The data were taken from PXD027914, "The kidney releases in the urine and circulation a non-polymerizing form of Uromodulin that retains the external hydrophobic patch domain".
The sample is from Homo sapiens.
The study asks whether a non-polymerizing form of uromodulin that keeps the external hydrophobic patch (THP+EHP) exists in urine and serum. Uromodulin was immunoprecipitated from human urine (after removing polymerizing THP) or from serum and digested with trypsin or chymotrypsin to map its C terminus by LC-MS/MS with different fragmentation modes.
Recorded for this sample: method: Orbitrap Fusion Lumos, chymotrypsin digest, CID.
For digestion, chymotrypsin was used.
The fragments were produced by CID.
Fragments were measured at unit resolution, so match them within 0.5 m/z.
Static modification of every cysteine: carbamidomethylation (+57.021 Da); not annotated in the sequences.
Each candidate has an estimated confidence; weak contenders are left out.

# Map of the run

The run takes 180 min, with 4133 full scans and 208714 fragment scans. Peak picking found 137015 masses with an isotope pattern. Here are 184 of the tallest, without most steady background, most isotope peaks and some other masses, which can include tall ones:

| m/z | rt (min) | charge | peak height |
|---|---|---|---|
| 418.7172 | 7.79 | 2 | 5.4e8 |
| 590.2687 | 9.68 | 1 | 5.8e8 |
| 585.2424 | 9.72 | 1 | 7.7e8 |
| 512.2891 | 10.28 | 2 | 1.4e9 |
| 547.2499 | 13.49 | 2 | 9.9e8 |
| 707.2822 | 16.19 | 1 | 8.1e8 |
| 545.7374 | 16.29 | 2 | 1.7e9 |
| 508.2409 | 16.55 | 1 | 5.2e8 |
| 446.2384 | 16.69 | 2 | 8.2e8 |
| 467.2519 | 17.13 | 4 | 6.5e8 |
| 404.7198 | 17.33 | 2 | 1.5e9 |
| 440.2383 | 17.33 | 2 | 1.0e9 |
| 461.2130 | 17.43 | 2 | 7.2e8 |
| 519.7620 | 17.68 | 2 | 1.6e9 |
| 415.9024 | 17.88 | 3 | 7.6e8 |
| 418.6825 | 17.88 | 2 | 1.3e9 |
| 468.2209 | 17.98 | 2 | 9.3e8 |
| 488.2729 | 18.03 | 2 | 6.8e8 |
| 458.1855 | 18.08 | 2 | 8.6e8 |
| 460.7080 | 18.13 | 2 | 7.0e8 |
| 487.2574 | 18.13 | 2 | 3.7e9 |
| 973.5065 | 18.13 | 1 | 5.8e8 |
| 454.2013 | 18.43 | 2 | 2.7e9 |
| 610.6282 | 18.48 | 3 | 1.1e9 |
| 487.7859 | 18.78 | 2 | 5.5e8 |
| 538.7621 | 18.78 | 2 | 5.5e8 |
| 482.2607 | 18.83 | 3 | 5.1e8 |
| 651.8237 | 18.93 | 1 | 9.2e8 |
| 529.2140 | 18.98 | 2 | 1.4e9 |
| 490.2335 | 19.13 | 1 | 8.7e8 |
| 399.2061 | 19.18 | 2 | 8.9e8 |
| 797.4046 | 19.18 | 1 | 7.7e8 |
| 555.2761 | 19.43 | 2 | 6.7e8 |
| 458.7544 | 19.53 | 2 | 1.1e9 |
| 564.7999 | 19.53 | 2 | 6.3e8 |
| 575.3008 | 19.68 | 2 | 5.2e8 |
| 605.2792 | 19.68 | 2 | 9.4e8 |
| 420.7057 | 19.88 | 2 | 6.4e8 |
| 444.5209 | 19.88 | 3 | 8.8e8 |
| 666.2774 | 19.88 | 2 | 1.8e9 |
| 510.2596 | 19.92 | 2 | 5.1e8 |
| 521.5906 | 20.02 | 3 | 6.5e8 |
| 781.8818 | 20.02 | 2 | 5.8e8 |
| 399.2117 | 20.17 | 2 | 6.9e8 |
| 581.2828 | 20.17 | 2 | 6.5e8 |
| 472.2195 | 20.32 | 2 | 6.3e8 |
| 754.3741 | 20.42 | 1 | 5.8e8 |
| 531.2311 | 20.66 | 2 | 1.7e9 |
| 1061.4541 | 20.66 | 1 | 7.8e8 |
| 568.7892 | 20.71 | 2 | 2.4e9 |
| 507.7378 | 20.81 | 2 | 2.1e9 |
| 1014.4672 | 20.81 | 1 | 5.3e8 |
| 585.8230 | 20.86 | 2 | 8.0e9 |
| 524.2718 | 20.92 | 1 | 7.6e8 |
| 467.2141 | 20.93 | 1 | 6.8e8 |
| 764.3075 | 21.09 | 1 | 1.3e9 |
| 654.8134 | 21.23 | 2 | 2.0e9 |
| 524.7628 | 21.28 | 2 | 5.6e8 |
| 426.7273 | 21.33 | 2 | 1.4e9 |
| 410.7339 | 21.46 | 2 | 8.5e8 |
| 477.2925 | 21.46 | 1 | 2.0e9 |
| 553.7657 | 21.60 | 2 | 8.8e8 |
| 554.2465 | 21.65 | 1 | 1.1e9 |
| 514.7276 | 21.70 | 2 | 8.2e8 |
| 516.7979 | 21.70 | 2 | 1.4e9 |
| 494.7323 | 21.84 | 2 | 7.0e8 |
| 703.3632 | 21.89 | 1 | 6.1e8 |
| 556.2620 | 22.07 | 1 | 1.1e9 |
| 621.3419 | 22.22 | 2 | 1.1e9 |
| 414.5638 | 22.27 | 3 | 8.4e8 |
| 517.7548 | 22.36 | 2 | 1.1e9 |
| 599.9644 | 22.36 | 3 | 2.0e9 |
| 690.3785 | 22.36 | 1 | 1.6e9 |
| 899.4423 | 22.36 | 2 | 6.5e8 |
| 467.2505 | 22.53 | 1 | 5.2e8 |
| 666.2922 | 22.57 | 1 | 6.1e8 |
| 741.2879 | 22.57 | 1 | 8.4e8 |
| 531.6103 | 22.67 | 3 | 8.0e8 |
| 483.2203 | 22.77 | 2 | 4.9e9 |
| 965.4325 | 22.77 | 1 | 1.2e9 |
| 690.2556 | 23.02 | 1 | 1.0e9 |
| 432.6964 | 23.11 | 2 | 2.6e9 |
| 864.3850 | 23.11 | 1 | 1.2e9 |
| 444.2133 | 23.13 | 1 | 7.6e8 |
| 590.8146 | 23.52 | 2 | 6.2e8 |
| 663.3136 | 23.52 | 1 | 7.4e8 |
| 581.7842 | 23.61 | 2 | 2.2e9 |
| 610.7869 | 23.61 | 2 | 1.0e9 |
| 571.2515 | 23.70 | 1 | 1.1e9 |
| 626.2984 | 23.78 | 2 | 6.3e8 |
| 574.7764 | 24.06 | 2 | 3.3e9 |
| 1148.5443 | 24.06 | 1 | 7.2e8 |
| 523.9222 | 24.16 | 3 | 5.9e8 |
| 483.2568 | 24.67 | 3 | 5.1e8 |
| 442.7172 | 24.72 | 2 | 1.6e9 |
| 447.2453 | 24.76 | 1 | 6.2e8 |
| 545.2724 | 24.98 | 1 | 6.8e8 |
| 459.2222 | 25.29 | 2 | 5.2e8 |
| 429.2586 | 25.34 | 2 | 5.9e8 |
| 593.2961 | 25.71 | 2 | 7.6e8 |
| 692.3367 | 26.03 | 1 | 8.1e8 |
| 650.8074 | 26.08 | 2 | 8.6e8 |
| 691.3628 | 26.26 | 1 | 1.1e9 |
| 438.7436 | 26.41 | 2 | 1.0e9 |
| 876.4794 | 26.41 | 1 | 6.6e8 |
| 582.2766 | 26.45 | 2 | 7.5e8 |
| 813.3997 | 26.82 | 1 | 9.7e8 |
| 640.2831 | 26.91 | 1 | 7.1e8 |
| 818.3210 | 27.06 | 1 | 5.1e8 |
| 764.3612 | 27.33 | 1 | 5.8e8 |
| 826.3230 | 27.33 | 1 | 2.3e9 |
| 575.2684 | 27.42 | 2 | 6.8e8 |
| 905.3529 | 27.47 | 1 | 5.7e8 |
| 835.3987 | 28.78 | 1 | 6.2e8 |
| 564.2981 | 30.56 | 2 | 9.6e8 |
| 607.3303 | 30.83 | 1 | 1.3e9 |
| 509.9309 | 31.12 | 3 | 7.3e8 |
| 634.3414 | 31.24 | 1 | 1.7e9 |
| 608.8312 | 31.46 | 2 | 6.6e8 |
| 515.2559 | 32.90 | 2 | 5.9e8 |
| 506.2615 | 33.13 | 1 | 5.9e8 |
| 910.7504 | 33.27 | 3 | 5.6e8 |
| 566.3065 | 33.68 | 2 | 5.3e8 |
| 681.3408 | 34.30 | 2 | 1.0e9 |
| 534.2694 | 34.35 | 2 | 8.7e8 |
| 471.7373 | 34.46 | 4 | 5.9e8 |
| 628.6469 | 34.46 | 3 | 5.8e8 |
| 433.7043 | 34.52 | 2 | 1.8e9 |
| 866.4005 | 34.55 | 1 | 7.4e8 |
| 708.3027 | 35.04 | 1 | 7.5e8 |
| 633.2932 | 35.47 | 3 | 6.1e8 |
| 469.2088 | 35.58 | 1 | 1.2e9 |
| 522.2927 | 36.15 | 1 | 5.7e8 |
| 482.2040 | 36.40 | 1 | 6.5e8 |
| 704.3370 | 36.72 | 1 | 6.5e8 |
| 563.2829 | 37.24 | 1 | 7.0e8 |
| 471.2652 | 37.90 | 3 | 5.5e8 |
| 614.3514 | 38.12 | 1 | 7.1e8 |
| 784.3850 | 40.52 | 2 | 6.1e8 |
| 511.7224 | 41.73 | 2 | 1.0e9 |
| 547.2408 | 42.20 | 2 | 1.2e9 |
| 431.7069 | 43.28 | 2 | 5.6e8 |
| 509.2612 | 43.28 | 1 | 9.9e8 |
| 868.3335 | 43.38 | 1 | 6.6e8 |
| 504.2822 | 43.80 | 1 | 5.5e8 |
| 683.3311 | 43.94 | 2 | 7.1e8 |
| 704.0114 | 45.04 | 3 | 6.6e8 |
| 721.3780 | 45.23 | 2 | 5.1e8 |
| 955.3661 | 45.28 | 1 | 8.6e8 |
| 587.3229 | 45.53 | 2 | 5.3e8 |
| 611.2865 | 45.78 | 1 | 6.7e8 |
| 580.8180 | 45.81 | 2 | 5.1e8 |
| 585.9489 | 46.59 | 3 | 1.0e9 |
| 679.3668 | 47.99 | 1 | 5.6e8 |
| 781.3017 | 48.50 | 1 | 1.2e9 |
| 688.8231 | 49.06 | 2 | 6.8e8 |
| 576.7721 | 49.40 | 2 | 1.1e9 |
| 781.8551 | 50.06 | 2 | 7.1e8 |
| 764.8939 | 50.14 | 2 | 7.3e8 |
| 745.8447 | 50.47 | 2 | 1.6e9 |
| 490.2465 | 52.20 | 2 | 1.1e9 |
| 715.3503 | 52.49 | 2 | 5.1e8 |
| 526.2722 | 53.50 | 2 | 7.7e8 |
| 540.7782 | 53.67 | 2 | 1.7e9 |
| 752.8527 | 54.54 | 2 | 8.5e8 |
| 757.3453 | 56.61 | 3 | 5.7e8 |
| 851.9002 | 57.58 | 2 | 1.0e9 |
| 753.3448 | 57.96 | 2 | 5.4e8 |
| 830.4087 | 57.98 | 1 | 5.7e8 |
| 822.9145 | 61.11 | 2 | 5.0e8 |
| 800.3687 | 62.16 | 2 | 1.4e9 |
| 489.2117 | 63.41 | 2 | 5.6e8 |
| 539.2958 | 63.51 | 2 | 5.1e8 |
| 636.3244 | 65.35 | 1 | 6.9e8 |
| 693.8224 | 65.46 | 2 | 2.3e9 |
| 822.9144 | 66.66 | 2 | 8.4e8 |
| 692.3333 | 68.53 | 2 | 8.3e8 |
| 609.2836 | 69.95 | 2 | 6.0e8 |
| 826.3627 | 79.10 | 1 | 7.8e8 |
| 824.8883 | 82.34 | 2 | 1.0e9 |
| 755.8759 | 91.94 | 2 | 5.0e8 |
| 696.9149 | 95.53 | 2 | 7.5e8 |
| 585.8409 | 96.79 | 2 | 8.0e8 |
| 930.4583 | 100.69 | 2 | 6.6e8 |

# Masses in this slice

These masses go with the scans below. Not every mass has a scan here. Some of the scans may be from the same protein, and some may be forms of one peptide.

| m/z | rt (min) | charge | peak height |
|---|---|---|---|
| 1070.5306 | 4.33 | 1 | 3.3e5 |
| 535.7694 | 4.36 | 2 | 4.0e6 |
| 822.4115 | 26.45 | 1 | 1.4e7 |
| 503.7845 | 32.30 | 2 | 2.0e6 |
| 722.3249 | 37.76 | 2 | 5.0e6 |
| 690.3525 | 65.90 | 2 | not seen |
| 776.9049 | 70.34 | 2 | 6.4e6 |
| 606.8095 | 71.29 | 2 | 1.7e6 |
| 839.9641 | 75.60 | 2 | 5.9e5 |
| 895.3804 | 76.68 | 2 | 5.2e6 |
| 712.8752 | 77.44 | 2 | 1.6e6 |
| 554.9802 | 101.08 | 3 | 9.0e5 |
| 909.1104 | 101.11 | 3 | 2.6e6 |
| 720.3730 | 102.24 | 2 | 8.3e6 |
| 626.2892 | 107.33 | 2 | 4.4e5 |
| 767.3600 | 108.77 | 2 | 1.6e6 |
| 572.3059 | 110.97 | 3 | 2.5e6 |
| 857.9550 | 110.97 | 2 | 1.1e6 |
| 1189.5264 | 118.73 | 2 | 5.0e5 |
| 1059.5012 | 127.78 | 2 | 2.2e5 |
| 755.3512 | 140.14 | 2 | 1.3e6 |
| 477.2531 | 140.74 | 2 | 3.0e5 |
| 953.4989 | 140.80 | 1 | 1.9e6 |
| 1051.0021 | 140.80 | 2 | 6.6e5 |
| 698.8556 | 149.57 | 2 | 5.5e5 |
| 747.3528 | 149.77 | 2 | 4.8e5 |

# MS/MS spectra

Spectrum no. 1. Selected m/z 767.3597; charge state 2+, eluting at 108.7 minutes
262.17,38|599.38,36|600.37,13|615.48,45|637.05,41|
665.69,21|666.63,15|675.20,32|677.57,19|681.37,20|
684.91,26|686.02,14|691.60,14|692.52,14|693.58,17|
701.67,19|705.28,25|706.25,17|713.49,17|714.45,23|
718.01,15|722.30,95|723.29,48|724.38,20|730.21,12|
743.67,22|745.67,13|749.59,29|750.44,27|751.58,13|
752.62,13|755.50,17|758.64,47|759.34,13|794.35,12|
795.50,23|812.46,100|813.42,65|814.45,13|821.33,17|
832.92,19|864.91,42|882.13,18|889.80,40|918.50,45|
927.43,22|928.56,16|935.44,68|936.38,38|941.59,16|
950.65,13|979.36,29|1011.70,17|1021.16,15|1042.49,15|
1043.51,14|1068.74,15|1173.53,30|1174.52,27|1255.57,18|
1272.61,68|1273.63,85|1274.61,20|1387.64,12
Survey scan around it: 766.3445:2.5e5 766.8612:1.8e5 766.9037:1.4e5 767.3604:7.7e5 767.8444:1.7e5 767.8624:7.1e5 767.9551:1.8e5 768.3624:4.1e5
Matched peaks: 262.17 is y2; 722.30 is y6; 821.33 is y7; 935.44 is y8; 599.38 is b6; 713.49 is b7; 812.46 is b8; 927.43 is b9; 1042.49 is b10; 1173.53 is b11; 1272.61 is b12; 705.28 is y6-NH3; 795.50 is b8-NH3; 1255.57 is b12-NH3; 758.64 is precursor-H2O^2+; 600.37 is b6 isotope; 723.29 is y6 isotope; 813.42 is b8 isotope; 928.56 is b9 isotope; 936.38 is y8 isotope; 1174.52 is b11 isotope
Interpretation: ILGSDINVDDMVNE (99%)
Source protein: Glypican-3 (GPC3, P51654)

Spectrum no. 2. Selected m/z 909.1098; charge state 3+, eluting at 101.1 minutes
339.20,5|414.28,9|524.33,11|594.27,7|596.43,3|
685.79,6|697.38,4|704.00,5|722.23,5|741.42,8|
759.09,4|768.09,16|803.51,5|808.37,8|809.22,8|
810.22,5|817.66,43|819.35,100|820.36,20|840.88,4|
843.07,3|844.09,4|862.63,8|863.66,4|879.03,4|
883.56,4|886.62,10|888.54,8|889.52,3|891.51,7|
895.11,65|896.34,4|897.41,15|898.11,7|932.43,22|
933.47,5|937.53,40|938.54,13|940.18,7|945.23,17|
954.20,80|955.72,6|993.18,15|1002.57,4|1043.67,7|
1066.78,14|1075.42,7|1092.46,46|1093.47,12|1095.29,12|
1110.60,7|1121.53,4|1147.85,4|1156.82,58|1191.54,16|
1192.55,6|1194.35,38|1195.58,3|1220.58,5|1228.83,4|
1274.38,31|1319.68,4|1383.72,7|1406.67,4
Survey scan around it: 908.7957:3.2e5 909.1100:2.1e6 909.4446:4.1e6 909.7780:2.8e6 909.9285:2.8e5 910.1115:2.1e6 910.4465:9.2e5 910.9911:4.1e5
Matched peaks: 339.20 is y2; 594.27 is y5; 722.23 is y6; 819.35 is y7; 932.43 is y8; 1092.46 is y9; 1191.54 is y10; 596.43 is y10^2+; 1319.68 is y11; 895.11 is y16^2+; 993.18 is y18^2+; 1043.67 is y19^2+; 1156.82 is y21^2+; 414.28 is b3; 741.42 is b6; 937.53 is b8; 1406.67 is b13; 704.00 is b13^2+; 768.09 is b14^2+; 817.66 is b15^2+; 897.41 is b16^2+; 954.20 is b17^2+; 1002.57 is b18^2+; 1066.78 is b19^2+; 1095.29 is b20^2+; 1194.35 is b22^2+; 1274.38 is b23^2+; 1075.42 is y9-NH3; 888.54 is b16-H2O^2+; 945.23 is b17-H2O^2+; 820.36 is y7 isotope; 933.47 is y8 isotope; 938.54 is b8 isotope; 1093.47 is y9 isotope; 1192.55 is y10 isotope
Interpretation: KWVPETPVPGSDLQVCLPKGPTCC (98%)
Source protein: Glypican-3 (GPC3, P51654)

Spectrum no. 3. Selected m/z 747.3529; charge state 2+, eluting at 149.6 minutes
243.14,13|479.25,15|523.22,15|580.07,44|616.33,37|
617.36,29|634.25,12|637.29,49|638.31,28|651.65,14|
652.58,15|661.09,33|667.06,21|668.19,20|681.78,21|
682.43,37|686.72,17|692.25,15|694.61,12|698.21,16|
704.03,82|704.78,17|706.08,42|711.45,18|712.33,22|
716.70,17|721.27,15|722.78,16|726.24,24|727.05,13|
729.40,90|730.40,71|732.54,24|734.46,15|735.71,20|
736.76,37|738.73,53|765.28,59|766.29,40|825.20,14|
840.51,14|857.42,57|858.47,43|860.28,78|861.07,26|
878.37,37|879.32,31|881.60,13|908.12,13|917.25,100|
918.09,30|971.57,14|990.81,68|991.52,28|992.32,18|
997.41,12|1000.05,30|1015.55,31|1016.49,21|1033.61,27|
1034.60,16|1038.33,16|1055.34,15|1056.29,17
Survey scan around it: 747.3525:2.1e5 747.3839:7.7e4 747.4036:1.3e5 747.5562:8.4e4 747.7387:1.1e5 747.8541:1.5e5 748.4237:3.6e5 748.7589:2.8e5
Matched peaks: 479.25 is y4; 637.29 is y6; 765.28 is y7; 878.37 is y8; 991.52 is y9; 616.33 is b5; 729.40 is b6; 857.42 is b7; 1015.55 is b9; 243.14 is y2-H2O; 711.45 is b6-H2O; 712.33 is b6-NH3; 997.41 is b9-H2O; 738.73 is precursor-H2O^2+; 1016.49 is b9 isotope
Interpretation: NMEQLLQSASMEL (90%)
Source protein: Glypican-3 (GPC3, P51654)

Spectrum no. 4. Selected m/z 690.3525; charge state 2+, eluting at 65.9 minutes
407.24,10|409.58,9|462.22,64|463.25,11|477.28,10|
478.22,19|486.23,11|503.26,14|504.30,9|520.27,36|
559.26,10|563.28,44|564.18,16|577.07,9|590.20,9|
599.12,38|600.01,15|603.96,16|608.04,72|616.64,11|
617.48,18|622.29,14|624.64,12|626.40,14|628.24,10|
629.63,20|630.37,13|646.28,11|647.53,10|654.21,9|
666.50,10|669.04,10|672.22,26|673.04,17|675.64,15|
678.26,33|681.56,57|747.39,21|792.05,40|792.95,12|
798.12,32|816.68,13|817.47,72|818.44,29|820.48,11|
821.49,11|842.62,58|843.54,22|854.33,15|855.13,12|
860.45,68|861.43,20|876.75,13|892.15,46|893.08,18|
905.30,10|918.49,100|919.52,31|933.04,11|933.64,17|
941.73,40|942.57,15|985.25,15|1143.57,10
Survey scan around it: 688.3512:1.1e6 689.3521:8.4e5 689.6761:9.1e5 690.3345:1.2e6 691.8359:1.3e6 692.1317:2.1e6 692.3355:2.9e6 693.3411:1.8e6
Matched peaks: 462.22 is y4; 563.28 is y5; 860.45 is y8; 520.27 is b4; 817.47 is b7; 918.49 is b8; 1143.57 is b10; 608.04 is b11^2+; 503.26 is b4-NH3; 681.56 is precursor-H2O^2+; 463.25 is y4 isotope; 564.18 is y5 isotope; 818.44 is b7 isotope; 861.43 is y8 isotope; 919.52 is b8 isotope
Interpretation: KNNYPSLTPQAF (99%)
Source protein: Glypican-3 (GPC3, P51654)

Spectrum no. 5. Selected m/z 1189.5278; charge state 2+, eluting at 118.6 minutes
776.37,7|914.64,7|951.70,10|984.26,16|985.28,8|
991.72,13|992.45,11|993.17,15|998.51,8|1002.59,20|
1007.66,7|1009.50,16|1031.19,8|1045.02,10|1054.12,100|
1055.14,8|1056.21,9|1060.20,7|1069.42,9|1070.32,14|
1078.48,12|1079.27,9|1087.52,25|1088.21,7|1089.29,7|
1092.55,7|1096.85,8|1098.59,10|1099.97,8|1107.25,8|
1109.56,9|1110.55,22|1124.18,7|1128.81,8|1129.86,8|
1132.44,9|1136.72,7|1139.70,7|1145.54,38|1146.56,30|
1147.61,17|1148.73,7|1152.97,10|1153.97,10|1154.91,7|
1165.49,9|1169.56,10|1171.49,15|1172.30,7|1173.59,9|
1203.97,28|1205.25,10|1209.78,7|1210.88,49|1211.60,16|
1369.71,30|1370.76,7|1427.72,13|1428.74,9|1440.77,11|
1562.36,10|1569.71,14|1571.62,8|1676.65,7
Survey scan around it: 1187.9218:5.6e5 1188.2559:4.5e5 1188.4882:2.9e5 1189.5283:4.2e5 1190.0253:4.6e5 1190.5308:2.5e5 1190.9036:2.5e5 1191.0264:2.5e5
Matched peaks: 1009.50 is y8; 1676.65 is y14; 1054.12 is y18^2+; 1110.55 is y19^2+; 1173.59 is b11; 1369.71 is b13; 1440.77 is b14; 1569.71 is b15; 992.45 is y8-NH3; 1145.54 is a11 or y20^2+; 1370.76 is b13 isotope
Interpretation: SALPGYICSHSPVAEN(deam)DTLCW (95%)
Source protein: Glypican-3 (GPC3, P51654)

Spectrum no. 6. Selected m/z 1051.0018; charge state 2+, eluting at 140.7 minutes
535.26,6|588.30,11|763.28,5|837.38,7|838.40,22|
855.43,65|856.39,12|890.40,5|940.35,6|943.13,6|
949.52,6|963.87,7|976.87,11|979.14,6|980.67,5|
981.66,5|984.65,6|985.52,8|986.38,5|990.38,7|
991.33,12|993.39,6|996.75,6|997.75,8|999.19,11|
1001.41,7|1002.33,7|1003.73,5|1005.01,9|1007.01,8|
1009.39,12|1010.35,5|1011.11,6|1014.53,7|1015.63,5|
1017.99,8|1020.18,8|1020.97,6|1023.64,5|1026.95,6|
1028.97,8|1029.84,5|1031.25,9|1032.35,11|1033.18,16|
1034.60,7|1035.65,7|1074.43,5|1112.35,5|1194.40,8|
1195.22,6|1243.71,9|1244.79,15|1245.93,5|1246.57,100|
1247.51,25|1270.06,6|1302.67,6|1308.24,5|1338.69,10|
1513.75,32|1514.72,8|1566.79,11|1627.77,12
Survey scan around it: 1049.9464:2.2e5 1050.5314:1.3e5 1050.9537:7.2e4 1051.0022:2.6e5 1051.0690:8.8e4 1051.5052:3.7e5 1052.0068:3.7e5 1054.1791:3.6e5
Matched peaks: 535.26 is y4; 763.28 is y6; 1034.60 is y9; 1246.57 is y11; 1513.75 is y14; 1627.77 is y15; 588.30 is b5; 855.43 is b8; 1338.69 is b13; 1566.79 is b15; 837.38 is b8-H2O; 838.40 is b8-NH3; 856.39 is b8 isotope; 1247.51 is y11 isotope; 1514.72 is y14 isotope
Interpretation: TQLMNPGLPDSALDINECL (90%)
Source protein: Glypican-3 (GPC3, P51654)

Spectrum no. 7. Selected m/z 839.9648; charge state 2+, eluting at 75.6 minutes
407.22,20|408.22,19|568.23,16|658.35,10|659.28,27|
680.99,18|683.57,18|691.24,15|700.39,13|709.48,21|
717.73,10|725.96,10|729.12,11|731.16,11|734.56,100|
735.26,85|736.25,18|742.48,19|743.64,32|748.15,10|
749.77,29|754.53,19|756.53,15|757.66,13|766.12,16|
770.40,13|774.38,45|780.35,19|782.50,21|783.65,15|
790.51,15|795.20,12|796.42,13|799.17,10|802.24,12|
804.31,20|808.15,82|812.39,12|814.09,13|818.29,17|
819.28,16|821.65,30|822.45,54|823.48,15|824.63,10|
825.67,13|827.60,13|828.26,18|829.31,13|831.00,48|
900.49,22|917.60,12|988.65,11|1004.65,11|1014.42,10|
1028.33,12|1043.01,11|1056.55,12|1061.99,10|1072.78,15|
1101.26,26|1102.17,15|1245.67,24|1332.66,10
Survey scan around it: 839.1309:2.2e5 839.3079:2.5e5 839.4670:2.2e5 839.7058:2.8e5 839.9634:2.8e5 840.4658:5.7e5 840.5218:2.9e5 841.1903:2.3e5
Matched peaks: 680.99 is y12^2+; 754.53 is y13^2+; 770.40 is b7; 917.60 is b8; 1245.67 is b11; 1332.66 is b12; 774.38 is b14^2+; 900.49 is b8-NH3; 831.00 is precursor-H2O^2+
Interpretation: GNFPKLIM(ox)TQVSKSL (99%)
Source protein: Glypican-3 (GPC3, P51654)

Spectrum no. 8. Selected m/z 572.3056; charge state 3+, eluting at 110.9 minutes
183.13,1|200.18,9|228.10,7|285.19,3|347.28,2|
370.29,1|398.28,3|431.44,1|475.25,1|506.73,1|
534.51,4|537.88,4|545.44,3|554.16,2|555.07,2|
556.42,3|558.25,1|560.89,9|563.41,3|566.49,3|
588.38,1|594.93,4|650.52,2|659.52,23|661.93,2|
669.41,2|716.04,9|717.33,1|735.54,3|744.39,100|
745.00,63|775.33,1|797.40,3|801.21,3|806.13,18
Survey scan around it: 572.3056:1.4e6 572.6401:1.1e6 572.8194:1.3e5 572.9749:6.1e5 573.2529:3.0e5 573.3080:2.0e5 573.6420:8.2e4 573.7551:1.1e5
Matched peaks: 545.44 is y9^2+; 594.93 is y10^2+; 716.04 is y12^2+; 744.39 is y13^2+; 801.21 is y14^2+; 534.51 is y14^3+; 228.10 is b2; 285.19 is b3; 398.28 is b4; 735.54 is y13-H2O^2+; 200.18 is a2; 659.52 is y5 or y11^2+; 566.49 is precursor-H2O^3+
Interpretation: NLGIEVIN(deam)TTDHLKF (80%)
Source protein: Glypican-3 (GPC3, P51654), if the peptide is right

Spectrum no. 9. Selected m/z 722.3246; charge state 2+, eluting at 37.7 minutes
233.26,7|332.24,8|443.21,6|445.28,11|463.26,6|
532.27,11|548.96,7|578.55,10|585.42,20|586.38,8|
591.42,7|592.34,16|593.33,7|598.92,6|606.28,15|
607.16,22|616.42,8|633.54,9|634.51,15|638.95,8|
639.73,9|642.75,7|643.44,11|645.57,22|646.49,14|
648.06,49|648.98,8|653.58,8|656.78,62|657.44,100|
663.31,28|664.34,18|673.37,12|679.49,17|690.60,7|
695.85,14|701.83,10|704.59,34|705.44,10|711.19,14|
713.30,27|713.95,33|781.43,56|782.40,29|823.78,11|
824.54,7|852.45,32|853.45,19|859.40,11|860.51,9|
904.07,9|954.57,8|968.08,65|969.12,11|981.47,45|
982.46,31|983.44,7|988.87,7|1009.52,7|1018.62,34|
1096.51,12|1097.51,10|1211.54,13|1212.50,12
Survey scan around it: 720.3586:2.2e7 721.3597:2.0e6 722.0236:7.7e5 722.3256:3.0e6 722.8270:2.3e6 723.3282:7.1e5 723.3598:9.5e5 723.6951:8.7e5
Matched peaks: 233.26 is y2; 463.26 is y4; 592.34 is y5; 663.31 is y6; 859.40 is y8; 585.42 is b5; 781.43 is b7; 852.45 is b8; 981.47 is b9; 1096.51 is b10; 548.96 is b10^2+; 1211.54 is b11; 606.28 is b11^2+; 445.28 is y4-H2O; 656.78 is b12^2+ or y12-H2O^2+; 713.30 is precursor-H2O^2+; 586.38 is b5 isotope; 593.33 is y5 isotope; 782.40 is b7 isotope; 853.45 is b8 isotope; 982.46 is b9 isotope; 1097.51 is b10 isotope; 1212.50 is b11 isotope
Interpretation: ICSHSPVAEN(deam)DTL (98%)
Source protein: Glypican-3 (GPC3, P51654)

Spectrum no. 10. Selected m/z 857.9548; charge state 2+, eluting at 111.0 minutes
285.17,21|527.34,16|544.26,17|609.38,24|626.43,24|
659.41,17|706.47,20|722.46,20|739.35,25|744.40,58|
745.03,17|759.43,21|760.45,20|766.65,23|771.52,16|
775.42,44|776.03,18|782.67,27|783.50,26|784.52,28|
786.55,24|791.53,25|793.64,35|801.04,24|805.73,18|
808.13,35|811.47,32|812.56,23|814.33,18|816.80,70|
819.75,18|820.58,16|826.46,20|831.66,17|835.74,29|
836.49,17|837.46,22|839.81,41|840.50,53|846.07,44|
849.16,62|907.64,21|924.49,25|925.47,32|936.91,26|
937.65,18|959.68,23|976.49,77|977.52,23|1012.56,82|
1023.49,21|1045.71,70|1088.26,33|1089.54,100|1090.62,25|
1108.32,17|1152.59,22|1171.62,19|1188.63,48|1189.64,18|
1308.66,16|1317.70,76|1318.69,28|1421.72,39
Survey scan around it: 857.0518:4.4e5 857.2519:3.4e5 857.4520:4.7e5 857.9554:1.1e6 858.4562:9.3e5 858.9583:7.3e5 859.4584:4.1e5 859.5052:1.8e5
Matched peaks: 544.26 is y4; 659.41 is y5; 976.49 is y8; 1089.54 is y9; 1188.63 is y10; 1317.70 is y11; 744.40 is y13^2+; 801.04 is y14^2+; 285.17 is b3; 626.43 is b6; 739.35 is b7; 1171.62 is b11; 1308.66 is b12; 1421.72 is b13; 775.42 is b14^2+; 609.38 is b6-NH3; 722.46 is b7-NH3; 836.49 is b8-H2O; 837.46 is b8-NH3; 826.46 is a8; 527.34 is b5 or y4-NH3; 849.16 is precursor-H2O^2+; 977.52 is y8 isotope; 1090.62 is y9 isotope; 1189.64 is y10 isotope; 1318.69 is y11 isotope
Interpretation: NLGIEVIN(deam)TTDHLKF (95%)
Source protein: Glypican-3 (GPC3, P51654)

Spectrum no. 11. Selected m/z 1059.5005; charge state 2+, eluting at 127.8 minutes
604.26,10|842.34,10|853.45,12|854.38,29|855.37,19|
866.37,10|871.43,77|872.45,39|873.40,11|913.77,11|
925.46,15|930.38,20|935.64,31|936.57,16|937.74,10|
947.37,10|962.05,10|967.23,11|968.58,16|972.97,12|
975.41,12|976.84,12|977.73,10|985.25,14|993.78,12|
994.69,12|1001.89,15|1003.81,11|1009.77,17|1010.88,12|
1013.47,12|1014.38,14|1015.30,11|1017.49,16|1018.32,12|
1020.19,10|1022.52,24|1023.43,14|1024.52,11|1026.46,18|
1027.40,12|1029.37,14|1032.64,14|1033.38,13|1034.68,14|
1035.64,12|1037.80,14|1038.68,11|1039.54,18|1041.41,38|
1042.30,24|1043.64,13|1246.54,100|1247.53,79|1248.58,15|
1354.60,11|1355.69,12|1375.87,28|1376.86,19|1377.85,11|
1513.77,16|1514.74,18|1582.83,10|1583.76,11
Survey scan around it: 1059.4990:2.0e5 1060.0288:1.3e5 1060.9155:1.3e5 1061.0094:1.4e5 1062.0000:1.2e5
Matched peaks: 947.37 is y8; 1034.68 is y9; 1246.54 is y11; 1513.77 is y14; 604.26 is b5; 871.43 is b8; 968.58 is b9; 1354.60 is b13; 1582.83 is b15; 930.38 is y8-NH3; 1017.49 is y9-NH3; 853.45 is b8-H2O; 854.38 is b8-NH3; 855.37 is b8-NH3 isotope; 872.45 is b8 isotope; 1018.32 is y9-NH3 isotope; 1035.64 is y9 isotope; 1247.53 is y11 isotope; 1355.69 is b13 isotope; 1514.74 is y14 isotope; 1583.76 is b15 isotope
Interpretation: TQLM(ox)NPGLPDSALDINECL isolated at M+1 (90%)
Source protein: Glypican-3 (GPC3, P51654)

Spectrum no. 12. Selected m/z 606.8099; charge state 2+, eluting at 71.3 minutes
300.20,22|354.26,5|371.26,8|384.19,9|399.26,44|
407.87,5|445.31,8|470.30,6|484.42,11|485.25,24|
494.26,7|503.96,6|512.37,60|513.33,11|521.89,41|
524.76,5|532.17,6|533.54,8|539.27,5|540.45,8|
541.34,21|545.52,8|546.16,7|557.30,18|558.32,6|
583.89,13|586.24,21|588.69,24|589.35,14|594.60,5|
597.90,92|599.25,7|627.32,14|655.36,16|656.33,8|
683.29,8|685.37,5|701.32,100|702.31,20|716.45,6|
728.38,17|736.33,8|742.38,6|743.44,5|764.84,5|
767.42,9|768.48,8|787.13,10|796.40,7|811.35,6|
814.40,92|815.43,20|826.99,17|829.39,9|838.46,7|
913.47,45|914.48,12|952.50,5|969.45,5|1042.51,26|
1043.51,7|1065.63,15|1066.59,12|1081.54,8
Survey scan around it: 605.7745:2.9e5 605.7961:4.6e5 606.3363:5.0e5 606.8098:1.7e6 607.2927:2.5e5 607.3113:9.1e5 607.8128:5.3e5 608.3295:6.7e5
Matched peaks: 384.19 is y3; 485.25 is y4; 586.24 is y5; 701.32 is y6; 814.40 is y7; 407.87 is y7^2+; 913.47 is y8; 1042.51 is y9; 521.89 is y9^2+; 300.20 is b3; 399.26 is b4; 512.37 is b5; 627.32 is b6; 728.38 is b7; 829.39 is b8; 1081.54 is b10; 541.34 is b10^2+; 683.29 is y6-H2O; 796.40 is y7-H2O; 494.26 is b5-H2O; 811.35 is b8-H2O; 371.26 is a4; 597.90 is precursor-H2O^2+; 513.33 is b5 isotope; 702.31 is y6 isotope; 815.43 is y7 isotope; 914.48 is y8 isotope; 1043.51 is y9 isotope
Interpretation: GIEVIN(deam)TTDHL (99%)
Source protein: Glypican-3 (GPC3, P51654)

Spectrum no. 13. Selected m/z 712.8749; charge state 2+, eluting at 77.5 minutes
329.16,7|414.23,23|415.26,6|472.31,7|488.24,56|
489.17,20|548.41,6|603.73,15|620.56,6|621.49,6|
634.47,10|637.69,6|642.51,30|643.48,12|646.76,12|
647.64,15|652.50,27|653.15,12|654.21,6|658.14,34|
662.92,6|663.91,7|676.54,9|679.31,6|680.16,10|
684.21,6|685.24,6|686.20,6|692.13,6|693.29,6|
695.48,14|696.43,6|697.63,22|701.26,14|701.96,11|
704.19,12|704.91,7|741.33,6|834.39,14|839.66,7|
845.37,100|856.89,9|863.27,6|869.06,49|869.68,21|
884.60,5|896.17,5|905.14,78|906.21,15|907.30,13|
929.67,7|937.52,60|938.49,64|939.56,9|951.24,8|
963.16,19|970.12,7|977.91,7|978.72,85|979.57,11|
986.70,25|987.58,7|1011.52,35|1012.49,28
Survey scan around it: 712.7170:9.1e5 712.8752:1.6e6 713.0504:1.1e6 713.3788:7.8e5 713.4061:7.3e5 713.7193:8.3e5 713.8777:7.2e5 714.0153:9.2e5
Compared with scan 2, the neutral mass is about 1300.57 Da lighter. Recurring here: that scan's b3, b6 and b8.
Matched peaks: 488.24 is y5; 684.21 is y7; 1011.52 is y10; 414.23 is b3; 741.33 is b6; 937.52 is b8; 704.19 is precursor-H2O^2+; 415.26 is b3 isotope; 489.17 is y5 isotope; 1012.49 is y10 isotope
Interpretation: KWVPETPVPGSDL (90%)
Source protein: Glypican-3 (GPC3, P51654)

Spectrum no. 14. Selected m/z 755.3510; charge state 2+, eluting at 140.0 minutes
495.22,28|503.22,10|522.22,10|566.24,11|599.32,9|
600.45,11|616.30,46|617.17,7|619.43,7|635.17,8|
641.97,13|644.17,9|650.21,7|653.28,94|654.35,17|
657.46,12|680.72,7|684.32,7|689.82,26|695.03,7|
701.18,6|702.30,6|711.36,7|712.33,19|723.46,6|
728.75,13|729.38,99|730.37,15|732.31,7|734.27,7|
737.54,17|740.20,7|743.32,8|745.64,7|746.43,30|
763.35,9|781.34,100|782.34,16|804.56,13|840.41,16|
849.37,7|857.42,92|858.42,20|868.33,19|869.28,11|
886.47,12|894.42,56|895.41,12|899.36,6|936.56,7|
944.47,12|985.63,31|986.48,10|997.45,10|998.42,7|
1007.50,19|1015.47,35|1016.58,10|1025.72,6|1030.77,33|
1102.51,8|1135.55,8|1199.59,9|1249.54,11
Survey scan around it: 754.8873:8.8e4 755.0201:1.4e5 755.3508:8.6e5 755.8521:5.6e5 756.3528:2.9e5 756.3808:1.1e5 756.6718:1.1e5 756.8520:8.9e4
Compared with scan 3, this peptide measures about 16.00 Da heavier. Shared peaks include that scan's b5, b6, b7 and b9. Shifted by that mass: scan 3's y4 to 495.22, y6 to 653.28, y7 to 781.34, y8 to 894.42, y9 to 1007.50.
Matched peaks: 495.22 is y4; 566.24 is y5; 653.28 is y6; 781.34 is y7; 894.42 is y8; 1007.50 is y9; 1135.55 is y10; 503.22 is b4; 616.30 is b5; 729.38 is b6; 857.42 is b7; 944.47 is b8; 1015.47 is b9; 1102.51 is b10; 1249.54 is b11; 763.35 is y7-H2O; 599.32 is b5-NH3; 711.36 is b6-H2O; 712.33 is b6-NH3; 840.41 is b7-NH3; 997.45 is b9-H2O; 746.43 is precursor-H2O^2+; 617.17 is b5 isotope; 654.35 is y6 isotope; 730.37 is b6 isotope; 782.34 is y7 isotope; 858.42 is b7 isotope; 895.41 is y8 isotope; 1016.58 is b9 isotope
Interpretation: NMEQLLQSASM(ox)EL (99%)
Source protein: Glypican-3 (GPC3, P51654)

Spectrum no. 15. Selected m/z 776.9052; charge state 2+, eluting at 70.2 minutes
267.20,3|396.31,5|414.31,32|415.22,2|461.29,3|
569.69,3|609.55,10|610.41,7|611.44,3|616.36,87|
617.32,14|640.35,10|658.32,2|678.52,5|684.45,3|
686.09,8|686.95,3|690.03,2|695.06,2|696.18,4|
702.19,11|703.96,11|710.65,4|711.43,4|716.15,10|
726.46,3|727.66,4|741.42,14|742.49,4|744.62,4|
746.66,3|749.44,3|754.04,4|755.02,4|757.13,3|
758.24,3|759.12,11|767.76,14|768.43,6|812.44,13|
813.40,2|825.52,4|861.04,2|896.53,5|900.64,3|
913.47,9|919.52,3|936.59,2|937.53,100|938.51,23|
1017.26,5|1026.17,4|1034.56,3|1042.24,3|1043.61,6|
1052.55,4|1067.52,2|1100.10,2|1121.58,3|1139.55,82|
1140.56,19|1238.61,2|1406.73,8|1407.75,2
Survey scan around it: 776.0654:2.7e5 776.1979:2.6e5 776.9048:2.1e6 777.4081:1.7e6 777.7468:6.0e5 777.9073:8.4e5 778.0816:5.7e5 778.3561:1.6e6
Relative to scan 13, the neutral mass is about 128.06 Da heavier. The peaks in common include scan 13's b3, b6 and b8. Moved by the same mass: that scan's y5 to 616.36 (y6 here), y7 to 812.44 (y8 here), y10 to 1139.55 (y11 here).
Matched peaks: 616.36 is y6; 812.44 is y8; 913.47 is y9; 1139.55 is y11; 1238.61 is y12; 414.31 is b3; 640.35 is b5; 741.42 is b6; 937.53 is b8; 1034.56 is b9; 703.96 is b13^2+; 896.53 is y9-NH3; 1121.58 is y11-H2O; 396.31 is b3-H2O; 919.52 is b8-H2O; 767.76 is precursor-H2O^2+; 415.22 is b3 isotope; 617.32 is y6 isotope; 742.49 is b6 isotope; 813.40 is y8 isotope; 938.51 is b8 isotope; 1140.56 is y11 isotope
Interpretation: KWVPETPVPGSDLQ (99%)
Source protein: Glypican-3 (GPC3, P51654)

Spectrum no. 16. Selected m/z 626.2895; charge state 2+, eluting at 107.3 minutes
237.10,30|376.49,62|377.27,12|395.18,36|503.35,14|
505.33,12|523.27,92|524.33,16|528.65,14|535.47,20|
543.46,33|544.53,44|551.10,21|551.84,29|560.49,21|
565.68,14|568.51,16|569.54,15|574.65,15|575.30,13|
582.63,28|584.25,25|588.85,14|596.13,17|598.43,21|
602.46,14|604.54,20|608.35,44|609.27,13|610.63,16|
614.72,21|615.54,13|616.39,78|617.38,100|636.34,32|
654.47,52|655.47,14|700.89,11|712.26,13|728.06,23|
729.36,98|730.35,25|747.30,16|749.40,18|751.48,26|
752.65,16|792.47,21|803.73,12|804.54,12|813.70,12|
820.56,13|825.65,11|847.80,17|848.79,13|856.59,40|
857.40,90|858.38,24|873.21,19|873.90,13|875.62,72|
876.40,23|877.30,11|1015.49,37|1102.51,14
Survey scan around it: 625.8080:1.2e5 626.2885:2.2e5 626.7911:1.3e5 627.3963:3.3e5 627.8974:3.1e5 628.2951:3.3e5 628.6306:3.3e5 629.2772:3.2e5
Relative to scan 3, the neutral mass is about 242.13 Da lighter. Shared peaks include scan 3's b5, b6, b7 and b9. Shifted by that mass: scan 3's y4 to 237.10 (y2 here), y6 to 395.18 (y4 here), y7 to 523.27 (y5 here), y8 to 636.34 (y6 here), y9 to 749.40 (y7 here).
Matched peaks: 237.10 is y2; 395.18 is y4; 523.27 is y5; 636.34 is y6; 749.40 is y7; 503.35 is b4; 616.39 is b5; 729.36 is b6; 857.40 is b7; 1015.49 is b9; 1102.51 is b10; 712.26 is b6-NH3; 617.38 is precursor-H2O^2+; 524.33 is y5 isotope; 730.35 is b6 isotope; 858.38 is b7 isotope
Interpretation: NMEQLLQSASM (99%)
Source protein: Glypican-3 (GPC3, P51654)

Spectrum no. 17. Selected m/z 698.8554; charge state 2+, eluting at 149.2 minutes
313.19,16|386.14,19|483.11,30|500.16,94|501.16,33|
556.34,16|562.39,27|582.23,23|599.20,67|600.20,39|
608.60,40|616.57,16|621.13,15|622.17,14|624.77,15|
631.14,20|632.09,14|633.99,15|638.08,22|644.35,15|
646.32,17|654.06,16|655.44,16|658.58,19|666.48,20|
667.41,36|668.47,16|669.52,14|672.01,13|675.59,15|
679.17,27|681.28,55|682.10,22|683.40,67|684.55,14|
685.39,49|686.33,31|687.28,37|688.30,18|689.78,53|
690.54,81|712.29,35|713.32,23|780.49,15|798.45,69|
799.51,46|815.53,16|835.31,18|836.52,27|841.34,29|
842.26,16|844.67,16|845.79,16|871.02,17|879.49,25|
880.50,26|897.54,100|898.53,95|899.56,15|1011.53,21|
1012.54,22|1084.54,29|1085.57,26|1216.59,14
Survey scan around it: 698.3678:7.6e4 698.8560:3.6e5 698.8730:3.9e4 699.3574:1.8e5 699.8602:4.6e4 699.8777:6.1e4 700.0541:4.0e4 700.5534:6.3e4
Matched peaks: 386.14 is y3; 500.16 is y4; 599.20 is y5; 712.29 is y6; 841.34 is y7; 556.34 is b5; 685.39 is b6; 798.45 is b7; 897.54 is b8; 1011.53 is b9; 483.11 is y4-NH3; 582.23 is y5-NH3; 780.49 is b7-H2O; 879.49 is b8-H2O; 689.78 is precursor-H2O^2+; 501.16 is y4 isotope; 799.51 is b7 isotope; 842.26 is y7 isotope
Interpretation: ILSLEELVNGM(ox)Y (90%)
Source protein: Glypican-3 (GPC3, P51654)

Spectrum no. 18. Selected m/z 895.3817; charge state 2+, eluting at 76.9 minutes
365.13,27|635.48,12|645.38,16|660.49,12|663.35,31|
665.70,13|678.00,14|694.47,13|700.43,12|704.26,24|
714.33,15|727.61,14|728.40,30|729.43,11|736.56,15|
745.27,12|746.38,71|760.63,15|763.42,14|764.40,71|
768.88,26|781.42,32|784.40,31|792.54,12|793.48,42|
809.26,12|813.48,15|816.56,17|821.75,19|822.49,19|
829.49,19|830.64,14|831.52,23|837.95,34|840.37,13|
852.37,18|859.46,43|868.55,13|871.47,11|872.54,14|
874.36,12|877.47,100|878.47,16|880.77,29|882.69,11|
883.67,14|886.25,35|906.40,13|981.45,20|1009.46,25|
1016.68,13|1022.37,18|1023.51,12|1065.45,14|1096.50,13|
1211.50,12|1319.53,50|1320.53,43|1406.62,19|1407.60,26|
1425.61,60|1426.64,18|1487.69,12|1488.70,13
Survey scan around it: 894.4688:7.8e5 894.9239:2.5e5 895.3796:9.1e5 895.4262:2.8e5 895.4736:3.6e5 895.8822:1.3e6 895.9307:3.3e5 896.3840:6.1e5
Relative to scan 9, this peptide measures about 346.11 Da heavier. The peaks in common include that scan's b7, b8, b9, b10 and b11. Moved by the same mass: scan 9's y4 to 809.26 (y6 here), y6 to 1009.46 (y8 here).
Matched peaks: 365.13 is y2; 809.26 is y6; 1009.46 is y8; 781.42 is b7; 852.37 is b8; 981.45 is b9; 1096.50 is b10; 1211.50 is b11; 1425.61 is b13; 793.48 is b14^2+; 763.42 is b7-H2O; 1407.60 is b13-H2O; 886.25 is precursor-H2O^2+; 1426.64 is b13 isotope
Interpretation: ICSHSPVAEN(deam)DTLCW (99%)
Source protein: Glypican-3 (GPC3, P51654)

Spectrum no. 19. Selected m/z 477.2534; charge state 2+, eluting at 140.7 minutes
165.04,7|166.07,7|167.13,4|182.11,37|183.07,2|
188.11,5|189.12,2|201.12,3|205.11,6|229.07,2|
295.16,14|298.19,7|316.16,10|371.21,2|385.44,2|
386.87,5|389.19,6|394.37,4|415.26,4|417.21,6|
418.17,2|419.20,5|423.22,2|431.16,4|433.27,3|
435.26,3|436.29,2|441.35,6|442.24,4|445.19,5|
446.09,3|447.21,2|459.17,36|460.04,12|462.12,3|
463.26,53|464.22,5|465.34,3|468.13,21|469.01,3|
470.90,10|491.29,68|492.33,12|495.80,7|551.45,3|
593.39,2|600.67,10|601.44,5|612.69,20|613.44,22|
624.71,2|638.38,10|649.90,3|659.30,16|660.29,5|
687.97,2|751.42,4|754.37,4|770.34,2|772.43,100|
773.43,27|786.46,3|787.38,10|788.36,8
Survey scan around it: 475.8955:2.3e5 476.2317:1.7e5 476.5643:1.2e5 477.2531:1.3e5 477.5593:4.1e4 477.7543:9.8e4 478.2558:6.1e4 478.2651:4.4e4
Matched peaks: 182.11 is y1; 295.16 is y2; 394.37 is y3; 491.29 is y4; 638.38 is y5; 751.42 is y6; 316.16 is b3; 463.26 is b4; 659.30 is b6; 772.43 is b7; 298.19 is b3-H2O; 445.19 is b4-H2O; 754.37 is b7-H2O; 435.26 is a4; 468.13 is precursor-H2O^2+; 464.22 is b4 isotope; 492.33 is y4 isotope; 660.29 is b6 isotope; 773.43 is b7 isotope
Interpretation: DSLFPVIY (98%)
Source protein: Glypican-3 (GPC3, P51654)

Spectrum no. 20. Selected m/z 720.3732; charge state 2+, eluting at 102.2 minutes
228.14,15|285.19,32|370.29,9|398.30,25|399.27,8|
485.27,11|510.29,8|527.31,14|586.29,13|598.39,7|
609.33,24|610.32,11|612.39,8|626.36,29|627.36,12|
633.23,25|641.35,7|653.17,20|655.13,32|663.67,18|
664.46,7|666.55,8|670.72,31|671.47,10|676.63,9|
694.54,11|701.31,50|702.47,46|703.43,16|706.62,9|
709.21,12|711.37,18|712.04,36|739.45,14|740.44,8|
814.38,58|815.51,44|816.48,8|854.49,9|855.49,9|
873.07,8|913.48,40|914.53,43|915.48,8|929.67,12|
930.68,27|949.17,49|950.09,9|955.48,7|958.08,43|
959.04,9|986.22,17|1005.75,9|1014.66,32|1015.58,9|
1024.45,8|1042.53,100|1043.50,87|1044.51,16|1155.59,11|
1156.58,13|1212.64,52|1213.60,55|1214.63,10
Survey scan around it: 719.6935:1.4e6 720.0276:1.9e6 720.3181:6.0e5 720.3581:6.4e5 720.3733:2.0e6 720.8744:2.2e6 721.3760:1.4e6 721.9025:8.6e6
Relative to scan 12, this peptide measures about 227.13 Da heavier. Recurring here: that scan's y4, y5, y6, y7, y8 and y9. Shifted by that mass: that scan's b3 to 527.31 (b5 here), b4 to 626.36 (b6 here), b5 to 739.45 (b7 here), b6 to 854.49 (b8 here), b7 to 955.48 (b9 here).
Matched peaks: 485.27 is y4; 586.29 is y5; 701.31 is y6; 814.38 is y7; 913.48 is y8; 1042.53 is y9; 1155.59 is y10; 1212.64 is y11; 663.67 is y12^2+; 228.14 is b2; 285.19 is b3; 398.30 is b4; 527.31 is b5; 626.36 is b6; 739.45 is b7; 854.49 is b8; 955.48 is b9; 655.13 is b12^2+; 510.29 is b5-NH3; 609.33 is b6-NH3; 370.29 is a4; 598.39 is a6; 711.37 is precursor-H2O^2+; 399.27 is b4 isotope; 610.32 is b6-NH3 isotope; 627.36 is b6 isotope; 740.44 is b7 isotope
Interpretation: NLGIEVIN(deam)TTDHL (99%)
Source protein: Glypican-3 (GPC3, P51654)

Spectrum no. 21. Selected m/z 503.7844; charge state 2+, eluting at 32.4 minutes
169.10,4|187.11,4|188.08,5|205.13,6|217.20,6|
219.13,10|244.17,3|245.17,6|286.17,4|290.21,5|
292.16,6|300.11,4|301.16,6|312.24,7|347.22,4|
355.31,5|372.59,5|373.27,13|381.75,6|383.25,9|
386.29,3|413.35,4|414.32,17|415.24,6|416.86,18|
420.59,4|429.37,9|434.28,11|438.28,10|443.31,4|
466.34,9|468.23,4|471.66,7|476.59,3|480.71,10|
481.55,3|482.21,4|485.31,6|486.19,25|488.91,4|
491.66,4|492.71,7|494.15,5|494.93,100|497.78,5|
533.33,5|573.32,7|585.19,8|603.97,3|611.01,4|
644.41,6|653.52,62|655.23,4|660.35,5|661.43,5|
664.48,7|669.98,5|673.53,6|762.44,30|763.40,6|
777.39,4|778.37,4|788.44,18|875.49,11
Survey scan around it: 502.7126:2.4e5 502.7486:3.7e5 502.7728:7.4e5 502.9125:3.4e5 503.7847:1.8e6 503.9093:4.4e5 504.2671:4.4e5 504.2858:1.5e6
Against scan 7, the neutral mass is about 672.36 Da lighter. Shifted by that mass: that scan's b8 to 245.17 (b2 here), b11 to 573.32 (b5 here), b12 to 660.35 (b6 here).
Matched peaks: 219.13 is y2; 347.22 is y3; 434.28 is y4; 533.33 is y5; 762.44 is y7; 245.17 is b2; 573.32 is b5; 660.35 is b6; 788.44 is b7; 875.49 is b8; 644.41 is y6-NH3; 217.20 is a2; 438.28 is b8^2+ or y8-H2O^2+; 494.93 is precursor-H2O^2+; 763.40 is y7 isotope
Interpretation: IMTQVSKSL (99%)
Source protein: Glypican-3 (GPC3, P51654)

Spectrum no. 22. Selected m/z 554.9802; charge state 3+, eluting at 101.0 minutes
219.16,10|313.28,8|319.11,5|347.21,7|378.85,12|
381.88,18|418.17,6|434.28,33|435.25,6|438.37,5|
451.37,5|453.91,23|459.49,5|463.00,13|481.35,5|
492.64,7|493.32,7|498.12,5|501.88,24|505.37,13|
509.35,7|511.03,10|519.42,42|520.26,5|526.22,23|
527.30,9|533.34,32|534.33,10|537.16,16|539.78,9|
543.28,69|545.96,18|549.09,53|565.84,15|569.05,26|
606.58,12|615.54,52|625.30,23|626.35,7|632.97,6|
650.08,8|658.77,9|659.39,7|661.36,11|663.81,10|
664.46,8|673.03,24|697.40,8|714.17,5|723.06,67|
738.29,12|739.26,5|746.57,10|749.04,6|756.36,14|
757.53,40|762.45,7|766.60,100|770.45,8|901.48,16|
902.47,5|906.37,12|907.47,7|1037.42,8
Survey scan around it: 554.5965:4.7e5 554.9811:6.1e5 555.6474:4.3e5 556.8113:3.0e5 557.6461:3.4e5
Against scan 7, the neutral mass is about 16.00 Da lighter. The peaks in common include scan 7's b7. Shifted by that mass, divided by the ion's charge: scan 7's b8 to 901.48, b14^2+ to 766.60, y12^2+ to 673.03, y13^2+ to 746.57.
Matched peaks: 219.16 is y2; 347.21 is y3; 434.28 is y4; 533.34 is y5; 661.36 is y6; 762.45 is y7; 381.88 is y7^2+; 673.03 is y12^2+; 746.57 is y13^2+; 498.12 is y13^3+; 319.11 is b3; 770.45 is b7; 901.48 is b8; 451.37 is b8^2+; 501.88 is b9^2+; 565.84 is b10^2+; 615.54 is b11^2+; 658.77 is b12^2+; 723.06 is b13^2+; 766.60 is b14^2+; 438.37 is y8-H2O^2+; 526.22 is b5-H2O; 606.58 is b11-H2O^2+; 757.53 is b14-H2O^2+; 549.09 is precursor-H2O^3+; 435.25 is y4 isotope; 534.33 is y5 isotope; 902.47 is b8 isotope
Interpretation: GNFPKLIMTQVSKSL (99%)
Source protein: Glypican-3 (GPC3, P51654)

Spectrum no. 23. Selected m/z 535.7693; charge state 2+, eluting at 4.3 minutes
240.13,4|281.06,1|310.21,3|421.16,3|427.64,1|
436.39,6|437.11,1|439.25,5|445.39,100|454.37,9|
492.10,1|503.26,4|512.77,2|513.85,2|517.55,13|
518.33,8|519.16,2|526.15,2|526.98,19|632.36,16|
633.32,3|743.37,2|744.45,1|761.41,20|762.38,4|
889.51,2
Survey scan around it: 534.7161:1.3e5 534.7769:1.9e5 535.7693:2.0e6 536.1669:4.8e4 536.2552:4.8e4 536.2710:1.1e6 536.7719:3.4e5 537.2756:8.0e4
Matched peaks: 310.21 is y2; 439.25 is y3; 503.26 is b4; 632.36 is b5; 761.41 is b6; 889.51 is b7; 445.39 is b7^2+; 421.16 is y3-H2O; 743.37 is b6-H2O; 526.98 is precursor-H2O^2+; 633.32 is b5 isotope; 762.38 is b6 isotope
Interpretation: SRKMEEKY (99%)
Source protein: Glypican-3 (GPC3, P51654)

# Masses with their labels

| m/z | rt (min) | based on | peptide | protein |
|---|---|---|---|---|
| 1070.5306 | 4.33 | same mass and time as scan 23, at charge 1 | SRKMEEKY | GPC3 |
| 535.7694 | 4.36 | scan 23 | SRKMEEKY | GPC3 |
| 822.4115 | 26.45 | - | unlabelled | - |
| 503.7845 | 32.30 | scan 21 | IMTQVSKSL | GPC3 |
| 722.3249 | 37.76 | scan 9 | ICSHSPVAEN(deam)DTL | GPC3 |
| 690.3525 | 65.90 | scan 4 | KNNYPSLTPQAF | GPC3 |
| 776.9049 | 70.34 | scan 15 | KWVPETPVPGSDLQ | GPC3 |
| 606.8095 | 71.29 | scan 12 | GIEVIN(deam)TTDHL | GPC3 |
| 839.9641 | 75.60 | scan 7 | GNFPKLIM(ox)TQVSKSL | GPC3 |
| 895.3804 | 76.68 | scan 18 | ICSHSPVAEN(deam)DTLCW | GPC3 |
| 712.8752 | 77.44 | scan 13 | KWVPETPVPGSDL | GPC3 |
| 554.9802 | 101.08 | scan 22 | GNFPKLIMTQVSKSL | GPC3 |
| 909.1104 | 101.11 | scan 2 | KWVPETPVPGSDLQVCLPKGPTCC | GPC3 |
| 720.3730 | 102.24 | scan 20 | NLGIEVIN(deam)TTDHL | GPC3 |
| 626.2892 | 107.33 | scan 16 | NMEQLLQSASM | GPC3 |
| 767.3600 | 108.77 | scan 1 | ILGSDINVDDMVNE | GPC3 |
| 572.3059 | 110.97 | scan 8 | NLGIEVIN(deam)TTDHLKF (uncertain) | GPC3, if the peptide is right |
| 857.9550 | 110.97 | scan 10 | NLGIEVIN(deam)TTDHLKF | GPC3 |
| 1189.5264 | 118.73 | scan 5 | SALPGYICSHSPVAEN(deam)DTLCW | GPC3 |
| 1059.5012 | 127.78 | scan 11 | TQLM(ox)NPGLPDSALDINECL isolated at M+1 | GPC3 |
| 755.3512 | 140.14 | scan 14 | NMEQLLQSASM(ox)EL | GPC3 |
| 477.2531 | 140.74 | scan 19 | DSLFPVIY | GPC3 |
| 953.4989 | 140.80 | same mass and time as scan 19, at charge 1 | DSLFPVIY | GPC3 |
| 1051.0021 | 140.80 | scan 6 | TQLMNPGLPDSALDINECL | GPC3 |
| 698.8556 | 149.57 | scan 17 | ILSLEELVNGM(ox)Y | GPC3 |
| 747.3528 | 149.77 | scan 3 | NMEQLLQSASMEL | GPC3 |

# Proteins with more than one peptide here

- Scans 1, 2, 3, 4, 5, 6, 7, 9, 10, 11, 12, 13, 14, 15, 16, 17, 18, 19, 20, 21, 22 and 23: 19 peptides of Glypican-3 (GPC3, P51654). These scans cover residues 50-81, 88-100, 131-142, 156-169, 172-198, 209-223, 234-248, 300-311 and 403-423 of its 580 residues. Scan 8 may belong here too.